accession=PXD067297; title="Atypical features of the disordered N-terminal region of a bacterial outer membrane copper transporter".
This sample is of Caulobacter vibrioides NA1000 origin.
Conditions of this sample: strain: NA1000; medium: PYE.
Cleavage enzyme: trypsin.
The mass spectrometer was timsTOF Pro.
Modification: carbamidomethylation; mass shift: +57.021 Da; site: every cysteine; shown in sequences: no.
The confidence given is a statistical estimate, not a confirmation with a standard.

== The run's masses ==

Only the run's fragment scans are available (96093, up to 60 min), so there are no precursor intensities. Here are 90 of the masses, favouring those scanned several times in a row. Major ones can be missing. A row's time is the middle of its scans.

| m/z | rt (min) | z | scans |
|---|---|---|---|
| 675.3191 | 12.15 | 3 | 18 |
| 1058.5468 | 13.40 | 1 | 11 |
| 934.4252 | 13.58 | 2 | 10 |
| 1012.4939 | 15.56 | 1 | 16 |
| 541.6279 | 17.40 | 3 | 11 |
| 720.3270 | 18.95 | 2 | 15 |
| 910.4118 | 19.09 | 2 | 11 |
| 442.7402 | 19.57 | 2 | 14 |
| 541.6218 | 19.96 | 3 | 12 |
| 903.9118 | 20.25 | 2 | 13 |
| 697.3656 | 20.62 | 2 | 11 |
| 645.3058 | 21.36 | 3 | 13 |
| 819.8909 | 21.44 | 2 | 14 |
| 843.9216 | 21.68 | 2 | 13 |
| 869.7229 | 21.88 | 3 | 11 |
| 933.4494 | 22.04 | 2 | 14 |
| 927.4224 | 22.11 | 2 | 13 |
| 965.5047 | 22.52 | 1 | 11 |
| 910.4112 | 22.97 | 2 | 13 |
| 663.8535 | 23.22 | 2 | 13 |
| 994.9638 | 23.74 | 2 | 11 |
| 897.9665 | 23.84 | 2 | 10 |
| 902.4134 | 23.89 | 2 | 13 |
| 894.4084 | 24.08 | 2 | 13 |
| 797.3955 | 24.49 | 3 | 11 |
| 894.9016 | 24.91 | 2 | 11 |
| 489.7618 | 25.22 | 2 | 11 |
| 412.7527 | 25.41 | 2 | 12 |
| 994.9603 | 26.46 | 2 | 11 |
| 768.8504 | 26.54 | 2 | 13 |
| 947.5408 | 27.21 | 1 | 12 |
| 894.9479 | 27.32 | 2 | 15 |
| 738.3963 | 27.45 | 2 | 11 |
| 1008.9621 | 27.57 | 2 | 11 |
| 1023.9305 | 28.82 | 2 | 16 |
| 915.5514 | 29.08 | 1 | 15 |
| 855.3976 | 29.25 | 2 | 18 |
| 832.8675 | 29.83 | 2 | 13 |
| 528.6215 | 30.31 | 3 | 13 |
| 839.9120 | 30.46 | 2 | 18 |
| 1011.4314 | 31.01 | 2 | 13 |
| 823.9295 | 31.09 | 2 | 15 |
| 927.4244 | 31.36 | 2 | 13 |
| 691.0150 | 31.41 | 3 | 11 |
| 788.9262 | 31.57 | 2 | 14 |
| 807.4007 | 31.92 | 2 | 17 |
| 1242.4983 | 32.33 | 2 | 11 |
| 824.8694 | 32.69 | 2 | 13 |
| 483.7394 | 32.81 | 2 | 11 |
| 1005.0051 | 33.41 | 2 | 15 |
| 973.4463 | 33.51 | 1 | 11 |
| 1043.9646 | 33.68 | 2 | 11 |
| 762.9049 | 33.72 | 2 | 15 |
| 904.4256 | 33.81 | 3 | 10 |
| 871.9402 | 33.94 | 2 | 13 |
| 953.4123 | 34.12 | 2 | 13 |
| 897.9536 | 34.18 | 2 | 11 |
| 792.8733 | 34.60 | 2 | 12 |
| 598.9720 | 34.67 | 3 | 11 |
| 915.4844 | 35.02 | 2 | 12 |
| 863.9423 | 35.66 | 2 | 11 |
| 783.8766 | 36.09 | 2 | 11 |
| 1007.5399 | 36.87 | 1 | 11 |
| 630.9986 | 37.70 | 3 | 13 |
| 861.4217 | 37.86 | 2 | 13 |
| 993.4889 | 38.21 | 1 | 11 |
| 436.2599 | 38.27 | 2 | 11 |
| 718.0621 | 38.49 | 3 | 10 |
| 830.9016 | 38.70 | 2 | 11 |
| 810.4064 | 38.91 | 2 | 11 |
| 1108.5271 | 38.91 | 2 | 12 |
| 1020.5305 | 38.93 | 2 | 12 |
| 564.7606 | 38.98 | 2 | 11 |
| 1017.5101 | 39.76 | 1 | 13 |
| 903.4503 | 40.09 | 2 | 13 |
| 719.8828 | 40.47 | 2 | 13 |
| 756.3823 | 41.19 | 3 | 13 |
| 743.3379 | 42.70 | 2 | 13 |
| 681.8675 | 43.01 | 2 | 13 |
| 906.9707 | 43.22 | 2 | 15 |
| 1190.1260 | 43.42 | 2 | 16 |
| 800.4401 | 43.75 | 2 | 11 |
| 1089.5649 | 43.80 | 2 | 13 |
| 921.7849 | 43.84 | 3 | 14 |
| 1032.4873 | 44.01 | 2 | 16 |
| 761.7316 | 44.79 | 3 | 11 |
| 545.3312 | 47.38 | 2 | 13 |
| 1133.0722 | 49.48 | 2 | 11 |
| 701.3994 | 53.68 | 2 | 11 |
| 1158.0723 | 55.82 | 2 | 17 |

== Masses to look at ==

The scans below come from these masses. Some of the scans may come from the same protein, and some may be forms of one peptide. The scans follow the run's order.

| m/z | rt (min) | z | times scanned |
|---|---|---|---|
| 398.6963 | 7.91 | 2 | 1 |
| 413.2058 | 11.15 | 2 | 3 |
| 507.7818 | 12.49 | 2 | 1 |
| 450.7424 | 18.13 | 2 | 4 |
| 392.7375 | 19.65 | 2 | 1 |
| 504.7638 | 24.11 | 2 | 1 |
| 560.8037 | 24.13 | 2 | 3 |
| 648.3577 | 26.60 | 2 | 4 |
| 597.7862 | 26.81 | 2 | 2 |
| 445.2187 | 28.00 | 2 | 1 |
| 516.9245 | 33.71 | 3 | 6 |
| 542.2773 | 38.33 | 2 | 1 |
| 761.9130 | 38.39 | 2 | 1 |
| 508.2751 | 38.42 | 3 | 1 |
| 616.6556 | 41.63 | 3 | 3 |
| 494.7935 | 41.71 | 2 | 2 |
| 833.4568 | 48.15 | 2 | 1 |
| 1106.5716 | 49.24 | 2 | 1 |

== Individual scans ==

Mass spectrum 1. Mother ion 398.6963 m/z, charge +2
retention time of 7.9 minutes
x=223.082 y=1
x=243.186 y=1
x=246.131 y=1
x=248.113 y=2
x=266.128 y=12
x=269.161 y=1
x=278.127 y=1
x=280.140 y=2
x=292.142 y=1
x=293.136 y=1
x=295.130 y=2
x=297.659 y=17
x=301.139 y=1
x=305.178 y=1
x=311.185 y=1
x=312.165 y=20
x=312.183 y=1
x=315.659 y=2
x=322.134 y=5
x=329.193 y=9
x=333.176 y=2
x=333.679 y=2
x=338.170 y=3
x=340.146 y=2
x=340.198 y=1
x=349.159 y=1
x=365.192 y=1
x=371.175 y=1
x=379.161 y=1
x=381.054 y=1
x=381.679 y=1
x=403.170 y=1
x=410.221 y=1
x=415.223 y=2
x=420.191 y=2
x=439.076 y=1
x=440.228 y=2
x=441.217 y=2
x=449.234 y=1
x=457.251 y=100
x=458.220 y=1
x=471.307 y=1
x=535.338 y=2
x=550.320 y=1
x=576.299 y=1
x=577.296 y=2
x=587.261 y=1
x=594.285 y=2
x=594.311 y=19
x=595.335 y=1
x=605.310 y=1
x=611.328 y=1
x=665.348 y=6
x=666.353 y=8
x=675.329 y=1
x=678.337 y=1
Peptide: MAHGAPGR
ID confidence: 98%
Source protein: DNA polymerase III, delta' subunit (CCNA_01899, A0A0H3C919)
Identified fragments:
  297.659 y6^2
  311.185 y3-18
  312.165 y3-17
  322.134 b3-18
  329.193 y3
  333.176 y7^2
  340.146 b3
  440.228 y5-17
  457.251 y5
  594.311 y6
  665.348 y7

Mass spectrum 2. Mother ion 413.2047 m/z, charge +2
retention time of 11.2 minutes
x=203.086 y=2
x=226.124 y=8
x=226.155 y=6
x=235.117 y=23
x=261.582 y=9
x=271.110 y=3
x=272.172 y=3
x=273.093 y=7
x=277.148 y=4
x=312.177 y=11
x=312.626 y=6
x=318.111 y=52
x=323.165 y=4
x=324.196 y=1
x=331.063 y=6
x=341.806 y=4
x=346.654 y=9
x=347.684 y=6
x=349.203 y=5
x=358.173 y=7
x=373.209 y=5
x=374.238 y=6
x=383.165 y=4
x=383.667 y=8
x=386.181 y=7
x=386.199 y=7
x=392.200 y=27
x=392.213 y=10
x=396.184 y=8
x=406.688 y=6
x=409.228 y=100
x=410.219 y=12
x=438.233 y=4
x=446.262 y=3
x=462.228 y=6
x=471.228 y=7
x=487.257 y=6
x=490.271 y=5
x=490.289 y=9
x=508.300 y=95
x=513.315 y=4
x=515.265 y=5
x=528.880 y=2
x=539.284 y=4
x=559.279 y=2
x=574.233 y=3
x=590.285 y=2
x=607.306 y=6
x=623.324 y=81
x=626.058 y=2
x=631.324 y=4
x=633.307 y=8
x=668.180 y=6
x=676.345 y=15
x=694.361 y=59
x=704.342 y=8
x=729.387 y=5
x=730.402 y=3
Peptide: MADVPHR
ID confidence: 99%
Source protein: DNA polymerase III, delta' subunit (CCNA_01899, A0A0H3C919)
Identified fragments:
  203.086 b2
  235.117 int. PH
  312.177 y2
  318.111 b3
  347.684 y6^2
  392.200 y3-17
  409.228 y3
  490.289 y4-18
  508.300 y4
  623.324 y5
  676.345 y6-18
  694.361 y6

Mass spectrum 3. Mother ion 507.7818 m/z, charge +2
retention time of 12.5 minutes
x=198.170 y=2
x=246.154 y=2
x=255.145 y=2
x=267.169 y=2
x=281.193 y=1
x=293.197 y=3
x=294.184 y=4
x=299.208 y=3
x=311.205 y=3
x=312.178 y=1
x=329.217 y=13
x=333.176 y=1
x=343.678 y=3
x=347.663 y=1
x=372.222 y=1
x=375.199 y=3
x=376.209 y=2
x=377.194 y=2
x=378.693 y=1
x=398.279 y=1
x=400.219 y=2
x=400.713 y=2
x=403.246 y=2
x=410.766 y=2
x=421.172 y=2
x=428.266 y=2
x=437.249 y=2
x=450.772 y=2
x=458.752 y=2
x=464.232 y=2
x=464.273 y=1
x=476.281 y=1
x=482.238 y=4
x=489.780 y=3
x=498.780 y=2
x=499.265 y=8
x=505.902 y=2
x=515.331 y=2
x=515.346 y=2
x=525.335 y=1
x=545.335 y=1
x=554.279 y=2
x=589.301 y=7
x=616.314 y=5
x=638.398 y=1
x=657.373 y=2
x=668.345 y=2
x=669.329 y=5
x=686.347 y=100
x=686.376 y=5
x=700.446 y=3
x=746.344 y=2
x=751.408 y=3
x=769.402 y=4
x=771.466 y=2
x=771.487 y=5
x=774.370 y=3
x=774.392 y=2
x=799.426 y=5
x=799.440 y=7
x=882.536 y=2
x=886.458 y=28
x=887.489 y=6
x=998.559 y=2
Peptide: KSIPVDEAR
ID confidence: 99%
Source protein: DNA polymerase III, delta' subunit (CCNA_01899, A0A0H3C919)
Identified fragments:
  246.154 y2
  311.205 b3-18
  312.178 b6-17^2
  329.217 b3
  343.678 y6^2
  375.199 y3
  376.209 b7-18^2
  400.219 y7^2
  498.780 parent-18^2
  499.265 parent-17^2
  525.335 b5
  589.301 y5
  668.345 y6-18
  669.329 y6-17
  686.347 y6
  751.408 b7-18
  769.402 b7
  799.426 y7
  886.458 y8

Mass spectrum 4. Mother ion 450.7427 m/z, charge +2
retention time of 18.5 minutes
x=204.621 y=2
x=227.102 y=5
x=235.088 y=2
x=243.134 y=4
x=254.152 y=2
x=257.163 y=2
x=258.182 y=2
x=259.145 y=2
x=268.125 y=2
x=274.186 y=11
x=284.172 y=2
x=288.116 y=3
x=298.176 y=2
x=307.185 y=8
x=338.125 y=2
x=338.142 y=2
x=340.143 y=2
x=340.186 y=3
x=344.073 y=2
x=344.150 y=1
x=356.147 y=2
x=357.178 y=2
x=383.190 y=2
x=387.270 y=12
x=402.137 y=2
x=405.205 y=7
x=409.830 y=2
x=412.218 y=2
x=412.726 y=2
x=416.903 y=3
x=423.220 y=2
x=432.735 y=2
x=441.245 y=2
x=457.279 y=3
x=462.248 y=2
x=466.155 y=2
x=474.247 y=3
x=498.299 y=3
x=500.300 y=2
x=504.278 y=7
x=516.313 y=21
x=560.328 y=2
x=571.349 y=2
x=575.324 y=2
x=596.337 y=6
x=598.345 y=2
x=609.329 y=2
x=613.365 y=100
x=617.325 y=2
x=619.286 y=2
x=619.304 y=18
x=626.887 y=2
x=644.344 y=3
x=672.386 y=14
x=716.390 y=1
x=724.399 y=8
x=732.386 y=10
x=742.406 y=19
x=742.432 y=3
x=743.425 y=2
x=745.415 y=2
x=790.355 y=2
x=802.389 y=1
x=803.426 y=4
Peptide: SAEPEIVR
ID confidence: 99%
Source protein: RimI-like acetyltransferase (CCNA_01681, A0A0H3C8J2)
Identified fragments:
  227.102 int. EP
  243.134 int. EI
  257.163 y2-17
  274.186 y2
  288.116 b3
  298.176 y5-18^2
  307.185 y5^2
  340.186 int. PEI
  356.147 int. EPE
  387.270 y3
  498.299 y4-18
  516.313 y4
  596.337 y5-17
  613.365 y5
  724.399 y6-18
  742.406 y6

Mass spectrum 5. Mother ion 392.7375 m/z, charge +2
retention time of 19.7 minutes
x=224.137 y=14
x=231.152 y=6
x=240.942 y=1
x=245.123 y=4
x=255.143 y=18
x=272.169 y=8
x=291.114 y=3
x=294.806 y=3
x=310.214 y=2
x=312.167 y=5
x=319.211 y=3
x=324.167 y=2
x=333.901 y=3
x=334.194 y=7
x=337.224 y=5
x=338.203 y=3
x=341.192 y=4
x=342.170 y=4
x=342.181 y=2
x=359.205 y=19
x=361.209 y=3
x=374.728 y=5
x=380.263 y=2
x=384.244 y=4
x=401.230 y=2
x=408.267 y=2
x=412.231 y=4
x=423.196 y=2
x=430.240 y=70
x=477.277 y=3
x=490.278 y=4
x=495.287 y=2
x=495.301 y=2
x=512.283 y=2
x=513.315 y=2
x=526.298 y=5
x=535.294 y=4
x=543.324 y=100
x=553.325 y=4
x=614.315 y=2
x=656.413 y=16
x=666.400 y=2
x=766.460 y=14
Peptide: QLLASPR
ID confidence: 99%
Source protein: Cystine transport ATP-binding protein (CCNA_01506, A0A0H3C7I6)
Identified fragments:
  224.137 b2-18
  255.143 y2-17
  272.169 y2
  337.224 b3-18
  338.203 b3-17
  341.192 y3-18
  342.181 y3-17
  359.205 y3
  408.267 b4-18
  412.231 y4-18
  430.240 y4
  495.287 b5-18
  526.298 y5-17
  543.324 y5
  656.413 y6

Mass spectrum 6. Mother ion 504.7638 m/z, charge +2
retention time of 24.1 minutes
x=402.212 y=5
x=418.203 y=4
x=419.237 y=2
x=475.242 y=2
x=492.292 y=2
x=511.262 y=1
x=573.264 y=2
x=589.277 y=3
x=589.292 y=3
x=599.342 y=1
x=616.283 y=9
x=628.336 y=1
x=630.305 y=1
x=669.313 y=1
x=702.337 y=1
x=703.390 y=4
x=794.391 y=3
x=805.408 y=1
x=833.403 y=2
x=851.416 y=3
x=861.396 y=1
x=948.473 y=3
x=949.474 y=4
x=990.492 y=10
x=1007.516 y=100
Peptide: not identified
A peptide near this m/z would explain some peaks: RGFNNPFR (2+, m/z 504.26): y3 419.237, b4 475.242, y6 794.391, b7 833.403, y7 851.416

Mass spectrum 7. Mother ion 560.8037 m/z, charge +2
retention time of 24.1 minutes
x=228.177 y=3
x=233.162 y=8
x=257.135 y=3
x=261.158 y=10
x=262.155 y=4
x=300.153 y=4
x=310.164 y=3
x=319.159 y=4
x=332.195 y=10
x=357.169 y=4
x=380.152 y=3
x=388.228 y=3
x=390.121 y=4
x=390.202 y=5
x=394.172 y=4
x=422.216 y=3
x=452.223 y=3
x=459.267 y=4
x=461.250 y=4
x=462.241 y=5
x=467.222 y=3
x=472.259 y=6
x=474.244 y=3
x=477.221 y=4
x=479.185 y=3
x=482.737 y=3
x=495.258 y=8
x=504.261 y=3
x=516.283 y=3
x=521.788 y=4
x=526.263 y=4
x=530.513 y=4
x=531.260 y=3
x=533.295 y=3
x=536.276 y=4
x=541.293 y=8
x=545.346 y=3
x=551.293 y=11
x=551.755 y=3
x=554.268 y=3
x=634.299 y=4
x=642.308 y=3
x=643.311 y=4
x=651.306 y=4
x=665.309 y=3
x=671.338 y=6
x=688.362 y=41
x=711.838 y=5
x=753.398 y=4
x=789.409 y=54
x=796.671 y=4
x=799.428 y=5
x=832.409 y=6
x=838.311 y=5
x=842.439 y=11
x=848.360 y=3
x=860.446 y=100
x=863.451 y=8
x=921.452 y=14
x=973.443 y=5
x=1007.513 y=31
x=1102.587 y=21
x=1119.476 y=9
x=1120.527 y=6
Peptide: IFATQVAADGK
ID confidence: 99%
Source protein: DNA polymerase III, delta' subunit (CCNA_01899, A0A0H3C919)
Identified fragments:
  233.162 a2
  261.158 b2
  319.159 y3
  332.195 b3
  390.202 y4
  422.216 y9-17^2
  495.258 y10-18^2
  504.261 y10^2
  671.338 y7-17
  688.362 y7
  789.409 y8
  842.439 y9-18
  860.446 y9
  1007.513 y10

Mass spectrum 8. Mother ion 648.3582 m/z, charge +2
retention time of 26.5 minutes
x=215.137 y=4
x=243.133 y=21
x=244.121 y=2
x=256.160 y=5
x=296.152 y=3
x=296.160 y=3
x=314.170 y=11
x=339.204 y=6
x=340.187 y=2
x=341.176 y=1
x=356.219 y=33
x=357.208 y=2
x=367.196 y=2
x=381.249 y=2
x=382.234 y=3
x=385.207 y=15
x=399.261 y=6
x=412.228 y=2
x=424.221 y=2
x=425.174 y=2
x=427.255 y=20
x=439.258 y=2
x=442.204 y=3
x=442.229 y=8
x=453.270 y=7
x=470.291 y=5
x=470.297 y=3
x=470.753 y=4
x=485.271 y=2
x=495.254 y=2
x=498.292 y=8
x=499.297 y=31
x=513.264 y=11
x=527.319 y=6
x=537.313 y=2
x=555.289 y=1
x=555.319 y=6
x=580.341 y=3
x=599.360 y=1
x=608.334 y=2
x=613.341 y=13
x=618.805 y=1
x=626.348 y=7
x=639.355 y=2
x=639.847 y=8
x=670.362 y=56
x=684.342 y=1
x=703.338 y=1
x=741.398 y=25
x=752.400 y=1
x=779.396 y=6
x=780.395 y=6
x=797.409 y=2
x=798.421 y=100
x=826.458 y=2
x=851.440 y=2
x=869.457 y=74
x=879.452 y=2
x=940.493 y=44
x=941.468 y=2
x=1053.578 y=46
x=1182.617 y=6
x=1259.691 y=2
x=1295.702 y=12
Peptide: IELAAGAGNPGAVR
ID confidence: 99%
Source protein: RimI-like acetyltransferase (CCNA_01681, A0A0H3C8J2)
Identified fragments:
  215.137 a2
  243.133 b2
  296.160 int. ELA-18
  314.170 int. ELA
  356.219 b3
  385.207 int. ELAA
  399.261 a4
  427.255 b4
  470.297 a5
  470.753 y11^2
  498.292 b5
  499.297 y5
  527.319 a6
  555.319 b6
  608.334 b7-18
  613.341 y6
  626.348 b7
  639.355 parent-18^2
  639.847 parent-17^2
  670.362 y7
  741.398 y8
  779.396 b9-18
  780.395 b9-17
  797.409 b9
  798.421 y9
  869.457 y10
  940.493 y11
  1053.578 y12
  1182.617 y13
  1295.702 parent

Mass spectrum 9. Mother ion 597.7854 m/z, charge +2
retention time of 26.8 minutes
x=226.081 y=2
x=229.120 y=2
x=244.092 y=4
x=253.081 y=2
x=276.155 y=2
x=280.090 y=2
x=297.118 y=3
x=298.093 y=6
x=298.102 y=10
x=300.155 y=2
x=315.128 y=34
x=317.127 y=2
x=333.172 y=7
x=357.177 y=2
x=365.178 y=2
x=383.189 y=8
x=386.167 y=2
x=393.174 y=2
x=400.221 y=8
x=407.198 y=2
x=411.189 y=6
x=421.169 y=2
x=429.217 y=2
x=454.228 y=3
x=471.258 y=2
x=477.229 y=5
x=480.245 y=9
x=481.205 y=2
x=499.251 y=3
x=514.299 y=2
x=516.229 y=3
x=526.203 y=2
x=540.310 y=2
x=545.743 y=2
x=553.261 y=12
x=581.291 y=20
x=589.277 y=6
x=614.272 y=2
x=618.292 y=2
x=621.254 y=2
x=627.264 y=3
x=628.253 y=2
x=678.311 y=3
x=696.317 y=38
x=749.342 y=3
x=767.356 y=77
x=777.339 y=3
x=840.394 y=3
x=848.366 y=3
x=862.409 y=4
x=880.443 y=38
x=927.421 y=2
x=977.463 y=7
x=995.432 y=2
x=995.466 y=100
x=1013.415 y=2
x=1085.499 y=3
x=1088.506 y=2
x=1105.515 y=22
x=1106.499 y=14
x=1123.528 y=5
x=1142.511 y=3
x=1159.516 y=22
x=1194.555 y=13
Peptide: AQDLADTFGEK
ID confidence: 99%
Source protein: Shikimate dehydrogenase (NADP(+)) (aroE, B8GWW0)
Identified fragments:
  229.120 int. DL
  244.092 int. QD
  276.155 y2
  297.118 b3-18
  298.102 b3-17
  300.155 int. DLA
  315.128 b3
  333.172 y3
  357.177 int. QDL
  411.189 b4-17
  421.169 int. DTFG
  471.258 a5
  480.245 y4
  499.251 b5
  553.261 y10-18^2
  581.291 y5
  589.277 parent-17^2
  614.272 b6
  678.311 y6-18
  696.317 y6
  749.342 y7-18
  767.356 y7
  880.443 y8
  977.463 y9-18
  995.466 y9
  1105.515 y10-18
  1106.499 y10-17
  1123.528 y10
  1194.555 parent

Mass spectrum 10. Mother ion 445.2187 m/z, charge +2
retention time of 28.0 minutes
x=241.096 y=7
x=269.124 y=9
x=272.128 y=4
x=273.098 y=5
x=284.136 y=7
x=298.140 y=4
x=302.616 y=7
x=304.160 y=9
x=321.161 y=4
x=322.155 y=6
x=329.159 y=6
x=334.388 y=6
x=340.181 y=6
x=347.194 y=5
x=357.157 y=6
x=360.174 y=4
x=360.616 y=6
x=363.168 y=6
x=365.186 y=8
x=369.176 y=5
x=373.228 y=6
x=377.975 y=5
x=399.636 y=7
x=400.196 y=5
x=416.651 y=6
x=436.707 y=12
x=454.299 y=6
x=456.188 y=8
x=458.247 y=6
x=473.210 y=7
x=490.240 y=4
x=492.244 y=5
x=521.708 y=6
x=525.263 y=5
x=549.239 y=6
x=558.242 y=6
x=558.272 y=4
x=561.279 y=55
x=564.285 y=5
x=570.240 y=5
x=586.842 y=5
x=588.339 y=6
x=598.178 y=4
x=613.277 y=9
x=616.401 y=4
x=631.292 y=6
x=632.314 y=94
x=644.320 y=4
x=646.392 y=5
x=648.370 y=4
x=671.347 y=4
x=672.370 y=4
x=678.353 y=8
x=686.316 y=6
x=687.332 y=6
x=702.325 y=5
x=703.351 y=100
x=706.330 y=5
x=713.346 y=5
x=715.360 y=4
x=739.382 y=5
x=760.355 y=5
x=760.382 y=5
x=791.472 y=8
Peptide: WAAAWER
ID confidence: 99%
Source protein: DNA polymerase III, delta' subunit (CCNA_01899, A0A0H3C919)
Identified fragments:
  304.160 y2
  329.159 b3
  400.196 b4
  436.707 parent-17^2
  473.210 y3-17
  490.240 y3
  561.279 y4
  632.314 y5
  703.351 y6

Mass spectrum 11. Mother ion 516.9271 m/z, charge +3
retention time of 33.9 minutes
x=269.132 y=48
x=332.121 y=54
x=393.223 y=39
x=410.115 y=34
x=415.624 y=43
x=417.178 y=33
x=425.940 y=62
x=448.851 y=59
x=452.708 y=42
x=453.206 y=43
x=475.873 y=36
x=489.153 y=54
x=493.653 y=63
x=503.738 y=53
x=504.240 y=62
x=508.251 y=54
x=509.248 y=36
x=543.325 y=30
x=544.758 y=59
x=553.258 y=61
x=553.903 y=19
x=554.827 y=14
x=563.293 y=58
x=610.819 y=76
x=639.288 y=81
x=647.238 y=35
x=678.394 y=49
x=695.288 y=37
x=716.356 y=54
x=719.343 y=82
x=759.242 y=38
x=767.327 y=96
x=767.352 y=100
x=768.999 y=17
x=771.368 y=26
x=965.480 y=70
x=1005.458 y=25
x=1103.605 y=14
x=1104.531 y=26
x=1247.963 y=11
Peptide: TMVIVTHQMDFAR
ID confidence: 99%
Source protein: Cystine transport ATP-binding protein (CCNA_01506, A0A0H3C7I6)
Identified fragments:
  393.223 y3
  452.708 y7^2
  453.206 y7^2+i
  508.251 y4
  639.288 y5
  767.352 y6
  1005.458 y8
  1104.531 y9

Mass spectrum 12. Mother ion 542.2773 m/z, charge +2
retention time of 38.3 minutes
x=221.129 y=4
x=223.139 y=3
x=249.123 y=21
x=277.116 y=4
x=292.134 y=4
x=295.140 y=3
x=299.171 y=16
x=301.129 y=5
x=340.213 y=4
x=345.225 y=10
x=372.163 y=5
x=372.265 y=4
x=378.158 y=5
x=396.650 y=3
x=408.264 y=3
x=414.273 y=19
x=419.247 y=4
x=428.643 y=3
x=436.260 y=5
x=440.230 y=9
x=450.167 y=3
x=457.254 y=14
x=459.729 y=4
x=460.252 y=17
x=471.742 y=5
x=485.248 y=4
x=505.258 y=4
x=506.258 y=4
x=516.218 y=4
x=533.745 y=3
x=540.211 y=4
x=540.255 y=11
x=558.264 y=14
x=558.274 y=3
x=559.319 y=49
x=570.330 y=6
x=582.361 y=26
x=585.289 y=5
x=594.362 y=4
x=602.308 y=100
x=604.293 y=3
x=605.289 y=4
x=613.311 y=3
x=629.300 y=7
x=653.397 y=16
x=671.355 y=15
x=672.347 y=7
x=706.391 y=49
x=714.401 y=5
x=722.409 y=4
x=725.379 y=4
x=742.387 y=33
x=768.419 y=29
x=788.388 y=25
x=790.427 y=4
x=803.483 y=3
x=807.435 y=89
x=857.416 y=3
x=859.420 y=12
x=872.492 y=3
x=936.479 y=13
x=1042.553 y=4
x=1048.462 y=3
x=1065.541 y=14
Peptide: FETFVDGLR
ID confidence: 99%
Source protein: Shikimate dehydrogenase (NADP(+)) (aroE, B8GWW0)
Identified fragments:
  249.123 a2
  277.116 b2
  345.225 y3
  460.252 y4
  559.319 y5
  706.391 y6
  807.435 y7
  936.479 y8
Looks chimeric with: GHYSLLAIDAPAPAVK (3+, m/z 541.64): y4 414.273, b5 558.264, y6 582.361, y7 653.397, b6 671.355, b7 742.387

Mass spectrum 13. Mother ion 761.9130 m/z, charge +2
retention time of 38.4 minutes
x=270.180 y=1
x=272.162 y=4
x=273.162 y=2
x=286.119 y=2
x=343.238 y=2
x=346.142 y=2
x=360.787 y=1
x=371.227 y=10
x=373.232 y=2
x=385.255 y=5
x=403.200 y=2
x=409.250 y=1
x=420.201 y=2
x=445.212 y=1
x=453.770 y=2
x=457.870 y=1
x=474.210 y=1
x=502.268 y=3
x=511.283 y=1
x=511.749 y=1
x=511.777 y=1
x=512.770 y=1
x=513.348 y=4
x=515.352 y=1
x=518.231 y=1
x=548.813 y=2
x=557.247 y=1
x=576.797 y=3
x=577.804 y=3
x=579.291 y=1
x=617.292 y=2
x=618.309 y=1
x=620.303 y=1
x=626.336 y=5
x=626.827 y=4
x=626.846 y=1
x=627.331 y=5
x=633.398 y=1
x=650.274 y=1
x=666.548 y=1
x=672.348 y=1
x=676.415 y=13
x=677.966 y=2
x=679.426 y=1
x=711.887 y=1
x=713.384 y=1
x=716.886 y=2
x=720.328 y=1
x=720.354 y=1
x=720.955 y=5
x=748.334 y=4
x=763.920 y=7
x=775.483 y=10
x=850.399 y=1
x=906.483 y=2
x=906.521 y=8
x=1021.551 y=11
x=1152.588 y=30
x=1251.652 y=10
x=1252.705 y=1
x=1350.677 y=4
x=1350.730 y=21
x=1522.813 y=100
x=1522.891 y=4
Peptide: TAVVMDMVYKPLR
ID confidence: 99%
Source protein: Shikimate dehydrogenase (NADP(+)) (aroE, B8GWW0)
Identified fragments:
  270.180 int. AVV
  272.162 b3
  346.142 int. VMD
  371.227 b4
  385.255 y3
  445.212 int. VVMD
  453.770 y7^2
  502.268 b5
  511.283 y8^2
  513.348 y4
  576.797 y9^2
  617.292 b6
  618.309 b11^2
  626.336 y10^2
  676.415 y5
  748.334 b7
  775.483 y6
  906.521 y7
  1021.551 y8
  1152.588 y9
  1251.652 y10
  1350.730 y11
  1522.813 parent

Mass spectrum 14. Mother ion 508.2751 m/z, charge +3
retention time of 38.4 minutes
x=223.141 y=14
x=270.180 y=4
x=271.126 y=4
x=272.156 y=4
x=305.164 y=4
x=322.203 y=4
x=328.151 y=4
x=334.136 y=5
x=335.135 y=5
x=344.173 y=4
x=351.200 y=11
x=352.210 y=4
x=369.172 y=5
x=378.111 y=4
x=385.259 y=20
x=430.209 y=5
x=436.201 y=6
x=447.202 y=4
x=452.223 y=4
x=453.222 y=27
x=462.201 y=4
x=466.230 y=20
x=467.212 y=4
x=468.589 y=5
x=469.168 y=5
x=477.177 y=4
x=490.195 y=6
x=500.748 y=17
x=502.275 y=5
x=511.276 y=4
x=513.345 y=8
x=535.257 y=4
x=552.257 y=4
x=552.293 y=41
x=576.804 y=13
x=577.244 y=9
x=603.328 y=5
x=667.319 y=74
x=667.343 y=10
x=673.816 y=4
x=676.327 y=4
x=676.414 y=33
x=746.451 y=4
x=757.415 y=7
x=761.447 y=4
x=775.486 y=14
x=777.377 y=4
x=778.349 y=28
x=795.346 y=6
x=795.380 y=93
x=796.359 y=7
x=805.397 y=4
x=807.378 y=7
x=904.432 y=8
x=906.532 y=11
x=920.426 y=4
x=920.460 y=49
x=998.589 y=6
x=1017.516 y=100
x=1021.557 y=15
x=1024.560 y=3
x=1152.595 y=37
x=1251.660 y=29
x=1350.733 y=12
The same neutral mass as scan 13, in a different charge state and at about the same time. The peaks in common include that scan's y6, y7, y8, y8^2, y9, y9^2, y10 and y11.
Peptide: TAVVMDMVYKPLR
ID confidence: 99%
Source protein: Shikimate dehydrogenase (NADP(+)) (aroE, B8GWW0)
Identified fragments:
  270.180 int. AVV
  272.156 b3
  385.259 y3
  502.275 b5
  511.276 y8^2
  513.345 y4
  576.804 y9^2
  667.343 y11-17^2
  676.414 y5
  775.486 y6
  906.532 y7
  1021.557 y8
  1152.595 y9
  1251.660 y10
  1350.733 y11

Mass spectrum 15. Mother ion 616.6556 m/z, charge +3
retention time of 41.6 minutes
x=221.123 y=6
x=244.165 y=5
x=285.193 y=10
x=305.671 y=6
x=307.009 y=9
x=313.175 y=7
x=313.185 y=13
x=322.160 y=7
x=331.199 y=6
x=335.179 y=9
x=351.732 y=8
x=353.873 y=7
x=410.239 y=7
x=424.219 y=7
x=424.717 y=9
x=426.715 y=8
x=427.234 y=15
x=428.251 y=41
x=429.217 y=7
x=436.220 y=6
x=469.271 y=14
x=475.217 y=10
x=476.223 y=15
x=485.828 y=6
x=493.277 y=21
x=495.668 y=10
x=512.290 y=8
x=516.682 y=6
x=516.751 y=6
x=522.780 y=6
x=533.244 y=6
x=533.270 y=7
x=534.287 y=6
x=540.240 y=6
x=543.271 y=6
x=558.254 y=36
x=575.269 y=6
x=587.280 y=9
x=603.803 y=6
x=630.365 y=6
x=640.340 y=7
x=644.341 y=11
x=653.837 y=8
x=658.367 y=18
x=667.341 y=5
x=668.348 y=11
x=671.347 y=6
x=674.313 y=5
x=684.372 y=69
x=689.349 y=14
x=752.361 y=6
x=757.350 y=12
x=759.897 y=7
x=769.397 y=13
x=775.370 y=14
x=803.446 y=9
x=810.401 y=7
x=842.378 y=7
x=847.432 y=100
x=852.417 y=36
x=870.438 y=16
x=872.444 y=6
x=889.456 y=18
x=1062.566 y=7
Peptide: QAIPTFETIYGQAPSPK
ID confidence: 99%
Source protein: Shikimate dehydrogenase (NADP(+)) (aroE, B8GWW0)
Identified fragments:
  244.165 y2
  285.193 a3
  313.185 b3
  331.199 y3
  410.239 b4
  424.219 y8^2
  428.251 y4
  475.217 int. PTFE
  493.277 b5-18
  522.780 y10-17^2
  630.365 a6
  640.340 b6-18
  658.367 b6
  667.341 y7-17
  684.372 y7
  689.349 int. PTFETI
  769.397 b7-18
  847.432 y8
  870.438 b8-18

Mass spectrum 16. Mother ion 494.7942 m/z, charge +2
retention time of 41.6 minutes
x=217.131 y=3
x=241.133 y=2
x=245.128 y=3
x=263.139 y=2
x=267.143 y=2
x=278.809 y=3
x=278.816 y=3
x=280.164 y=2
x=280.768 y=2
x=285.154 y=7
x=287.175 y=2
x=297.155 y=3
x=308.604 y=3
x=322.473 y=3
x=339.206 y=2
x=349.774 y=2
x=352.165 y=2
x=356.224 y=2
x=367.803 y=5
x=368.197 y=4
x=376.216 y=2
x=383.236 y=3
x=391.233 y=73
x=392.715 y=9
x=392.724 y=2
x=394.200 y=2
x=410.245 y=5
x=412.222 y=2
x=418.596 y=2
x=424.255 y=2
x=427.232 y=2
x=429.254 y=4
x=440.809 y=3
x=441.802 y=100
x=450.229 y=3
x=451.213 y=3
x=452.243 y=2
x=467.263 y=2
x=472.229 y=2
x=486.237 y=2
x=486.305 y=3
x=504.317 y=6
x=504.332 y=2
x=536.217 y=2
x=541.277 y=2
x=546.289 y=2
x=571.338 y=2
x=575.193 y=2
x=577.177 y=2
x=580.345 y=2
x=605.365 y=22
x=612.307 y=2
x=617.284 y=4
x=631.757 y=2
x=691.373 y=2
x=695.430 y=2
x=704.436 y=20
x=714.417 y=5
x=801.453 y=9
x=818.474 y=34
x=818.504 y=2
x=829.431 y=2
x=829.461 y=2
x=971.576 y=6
Peptide: GLNVTIPFK
ID confidence: 99%
Source protein: Shikimate dehydrogenase (NADP(+)) (aroE, B8GWW0)
Identified fragments:
  245.128 int. PF
  267.143 b3-18
  285.154 b3
  391.233 y3
  467.263 b5-18
  486.305 y4-18
  504.317 y4
  580.345 b6-18
  605.365 y5
  704.436 y6
  801.453 y7-17
  818.474 y7

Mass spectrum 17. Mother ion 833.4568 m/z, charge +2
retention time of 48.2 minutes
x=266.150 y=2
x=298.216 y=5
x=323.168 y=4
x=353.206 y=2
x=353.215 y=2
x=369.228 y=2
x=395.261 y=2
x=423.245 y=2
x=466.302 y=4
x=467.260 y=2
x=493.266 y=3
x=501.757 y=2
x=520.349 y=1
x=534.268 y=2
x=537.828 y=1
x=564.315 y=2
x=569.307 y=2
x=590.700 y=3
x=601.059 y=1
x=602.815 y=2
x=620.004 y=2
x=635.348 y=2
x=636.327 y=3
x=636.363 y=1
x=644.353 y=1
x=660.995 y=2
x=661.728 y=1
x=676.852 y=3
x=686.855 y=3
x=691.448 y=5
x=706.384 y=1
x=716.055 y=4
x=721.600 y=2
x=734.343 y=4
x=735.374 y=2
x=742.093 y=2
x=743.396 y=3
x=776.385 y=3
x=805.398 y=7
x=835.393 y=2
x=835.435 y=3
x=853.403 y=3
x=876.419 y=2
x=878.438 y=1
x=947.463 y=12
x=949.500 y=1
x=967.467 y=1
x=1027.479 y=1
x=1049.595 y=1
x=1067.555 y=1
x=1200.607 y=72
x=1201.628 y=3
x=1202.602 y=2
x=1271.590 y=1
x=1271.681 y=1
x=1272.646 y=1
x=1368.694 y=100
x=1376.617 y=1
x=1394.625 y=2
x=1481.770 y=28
Peptide: LAIPAPGVAAAAEMVER
ID confidence: 99%
Source protein: DNA polymerase III, delta' subunit (CCNA_01899, A0A0H3C919)
Identified fragments:
  266.150 int. PAP
  298.216 b3
  323.168 int. PAPG
  353.215 int. AIPA
  395.261 b4
  466.302 b5
  467.260 int. PGVAAA
  534.268 y4
  636.327 y13^2
  734.343 y6
  805.398 y7
  876.419 y8
  947.463 y9
  1200.607 y12
  1368.694 y14
  1481.770 y15

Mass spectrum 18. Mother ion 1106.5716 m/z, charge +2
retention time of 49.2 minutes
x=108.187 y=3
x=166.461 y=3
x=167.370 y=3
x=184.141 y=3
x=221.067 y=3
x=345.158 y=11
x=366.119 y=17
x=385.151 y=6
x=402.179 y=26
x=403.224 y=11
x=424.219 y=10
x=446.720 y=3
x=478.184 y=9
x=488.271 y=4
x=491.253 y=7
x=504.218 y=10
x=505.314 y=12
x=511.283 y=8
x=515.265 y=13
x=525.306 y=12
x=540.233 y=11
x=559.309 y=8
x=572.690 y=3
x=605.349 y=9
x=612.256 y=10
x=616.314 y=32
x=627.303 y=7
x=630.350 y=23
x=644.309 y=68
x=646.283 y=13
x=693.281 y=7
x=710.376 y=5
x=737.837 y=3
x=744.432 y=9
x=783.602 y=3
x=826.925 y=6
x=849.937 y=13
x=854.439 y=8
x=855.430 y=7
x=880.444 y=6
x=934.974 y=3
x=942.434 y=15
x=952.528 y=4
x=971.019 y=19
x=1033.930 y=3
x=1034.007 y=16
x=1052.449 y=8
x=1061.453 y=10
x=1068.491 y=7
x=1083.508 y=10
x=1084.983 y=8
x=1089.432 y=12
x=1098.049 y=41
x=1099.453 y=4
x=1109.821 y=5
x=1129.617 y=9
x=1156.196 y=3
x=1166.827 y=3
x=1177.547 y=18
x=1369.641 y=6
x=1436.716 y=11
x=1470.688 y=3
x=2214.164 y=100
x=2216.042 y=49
Peptide: CLAGLEPLNDGDLTIAGVAAGGK
ID confidence: 90%
Source protein: Cystine transport ATP-binding protein (CCNA_01506, A0A0H3C7I6)
Identified fragments:
  345.158 b3
  402.179 b4
  403.224 y5
  515.265 b5
  612.256 int. PLNDGD
  616.314 a6
  630.350 y8
  644.309 b6
  854.439 b8
  1083.508 b10
  1098.049 parent-17^2
  1129.617 y13

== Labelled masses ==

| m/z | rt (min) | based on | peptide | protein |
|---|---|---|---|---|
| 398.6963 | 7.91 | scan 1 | MAHGAPGR | DNA polymerase III, delta' subunit (A0A0H3C919) |
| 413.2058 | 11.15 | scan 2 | MADVPHR | DNA polymerase III, delta' subunit (A0A0H3C919) |
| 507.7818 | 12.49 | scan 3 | KSIPVDEAR | DNA polymerase III, delta' subunit (A0A0H3C919) |
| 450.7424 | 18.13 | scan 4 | SAEPEIVR | RimI-like acetyltransferase (A0A0H3C8J2) |
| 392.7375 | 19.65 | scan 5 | QLLASPR | Cystine transport ATP-binding protein (A0A0H3C7I6) |
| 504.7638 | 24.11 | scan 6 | unassigned | - |
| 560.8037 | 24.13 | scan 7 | IFATQVAADGK | DNA polymerase III, delta' subunit (A0A0H3C919) |
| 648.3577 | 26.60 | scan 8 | IELAAGAGNPGAVR | RimI-like acetyltransferase (A0A0H3C8J2) |
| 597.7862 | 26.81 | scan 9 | AQDLADTFGEK | aroE |
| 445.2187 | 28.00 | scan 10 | WAAAWER | DNA polymerase III, delta' subunit (A0A0H3C919) |
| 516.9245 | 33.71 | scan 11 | TMVIVTHQMDFAR | Cystine transport ATP-binding protein (A0A0H3C7I6) |
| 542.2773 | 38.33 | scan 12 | FETFVDGLR | aroE |
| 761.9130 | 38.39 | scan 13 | TAVVMDMVYKPLR | aroE |
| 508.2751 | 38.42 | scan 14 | TAVVMDMVYKPLR | aroE |
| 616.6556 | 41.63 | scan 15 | QAIPTFETIYGQAPSPK | aroE |
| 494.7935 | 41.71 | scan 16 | GLNVTIPFK | aroE |
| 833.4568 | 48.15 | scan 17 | LAIPAPGVAAAAEMVER | DNA polymerase III, delta' subunit (A0A0H3C919) |
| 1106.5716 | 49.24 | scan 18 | CLAGLEPLNDGDLTIAGVAAGGK | Cystine transport ATP-binding protein (A0A0H3C7I6) |

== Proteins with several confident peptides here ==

- Scans 1, 2, 3, 7, 10 and 17: 6 peptides of DNA polymerase III, delta' subunit (CCNA_01899, A0A0H3C919). These scans cover residues 104-112, 180-203, 211-218, 278-288 and 296-302 of its 336 residues.
- Scans 4 and 8: 2 peptides of RimI-like acetyltransferase (CCNA_01681, A0A0H3C8J2). These scans cover residues 109-130 of its 168 residues.
- Scans 5, 11 and 18: 3 peptides of Cystine transport ATP-binding protein (CCNA_01506, A0A0H3C7I6). These scans cover residues 48-70, 190-202 and 224-230 of its 246 residues.
- Scans 9, 12, 13, 14, 15 and 16: 5 peptides of Shikimate dehydrogenase (NADP(+)) (aroE, B8GWW0). These scans cover residues 51-59, 65-73, 166-176, 219-231 and 255-271 of its 285 residues.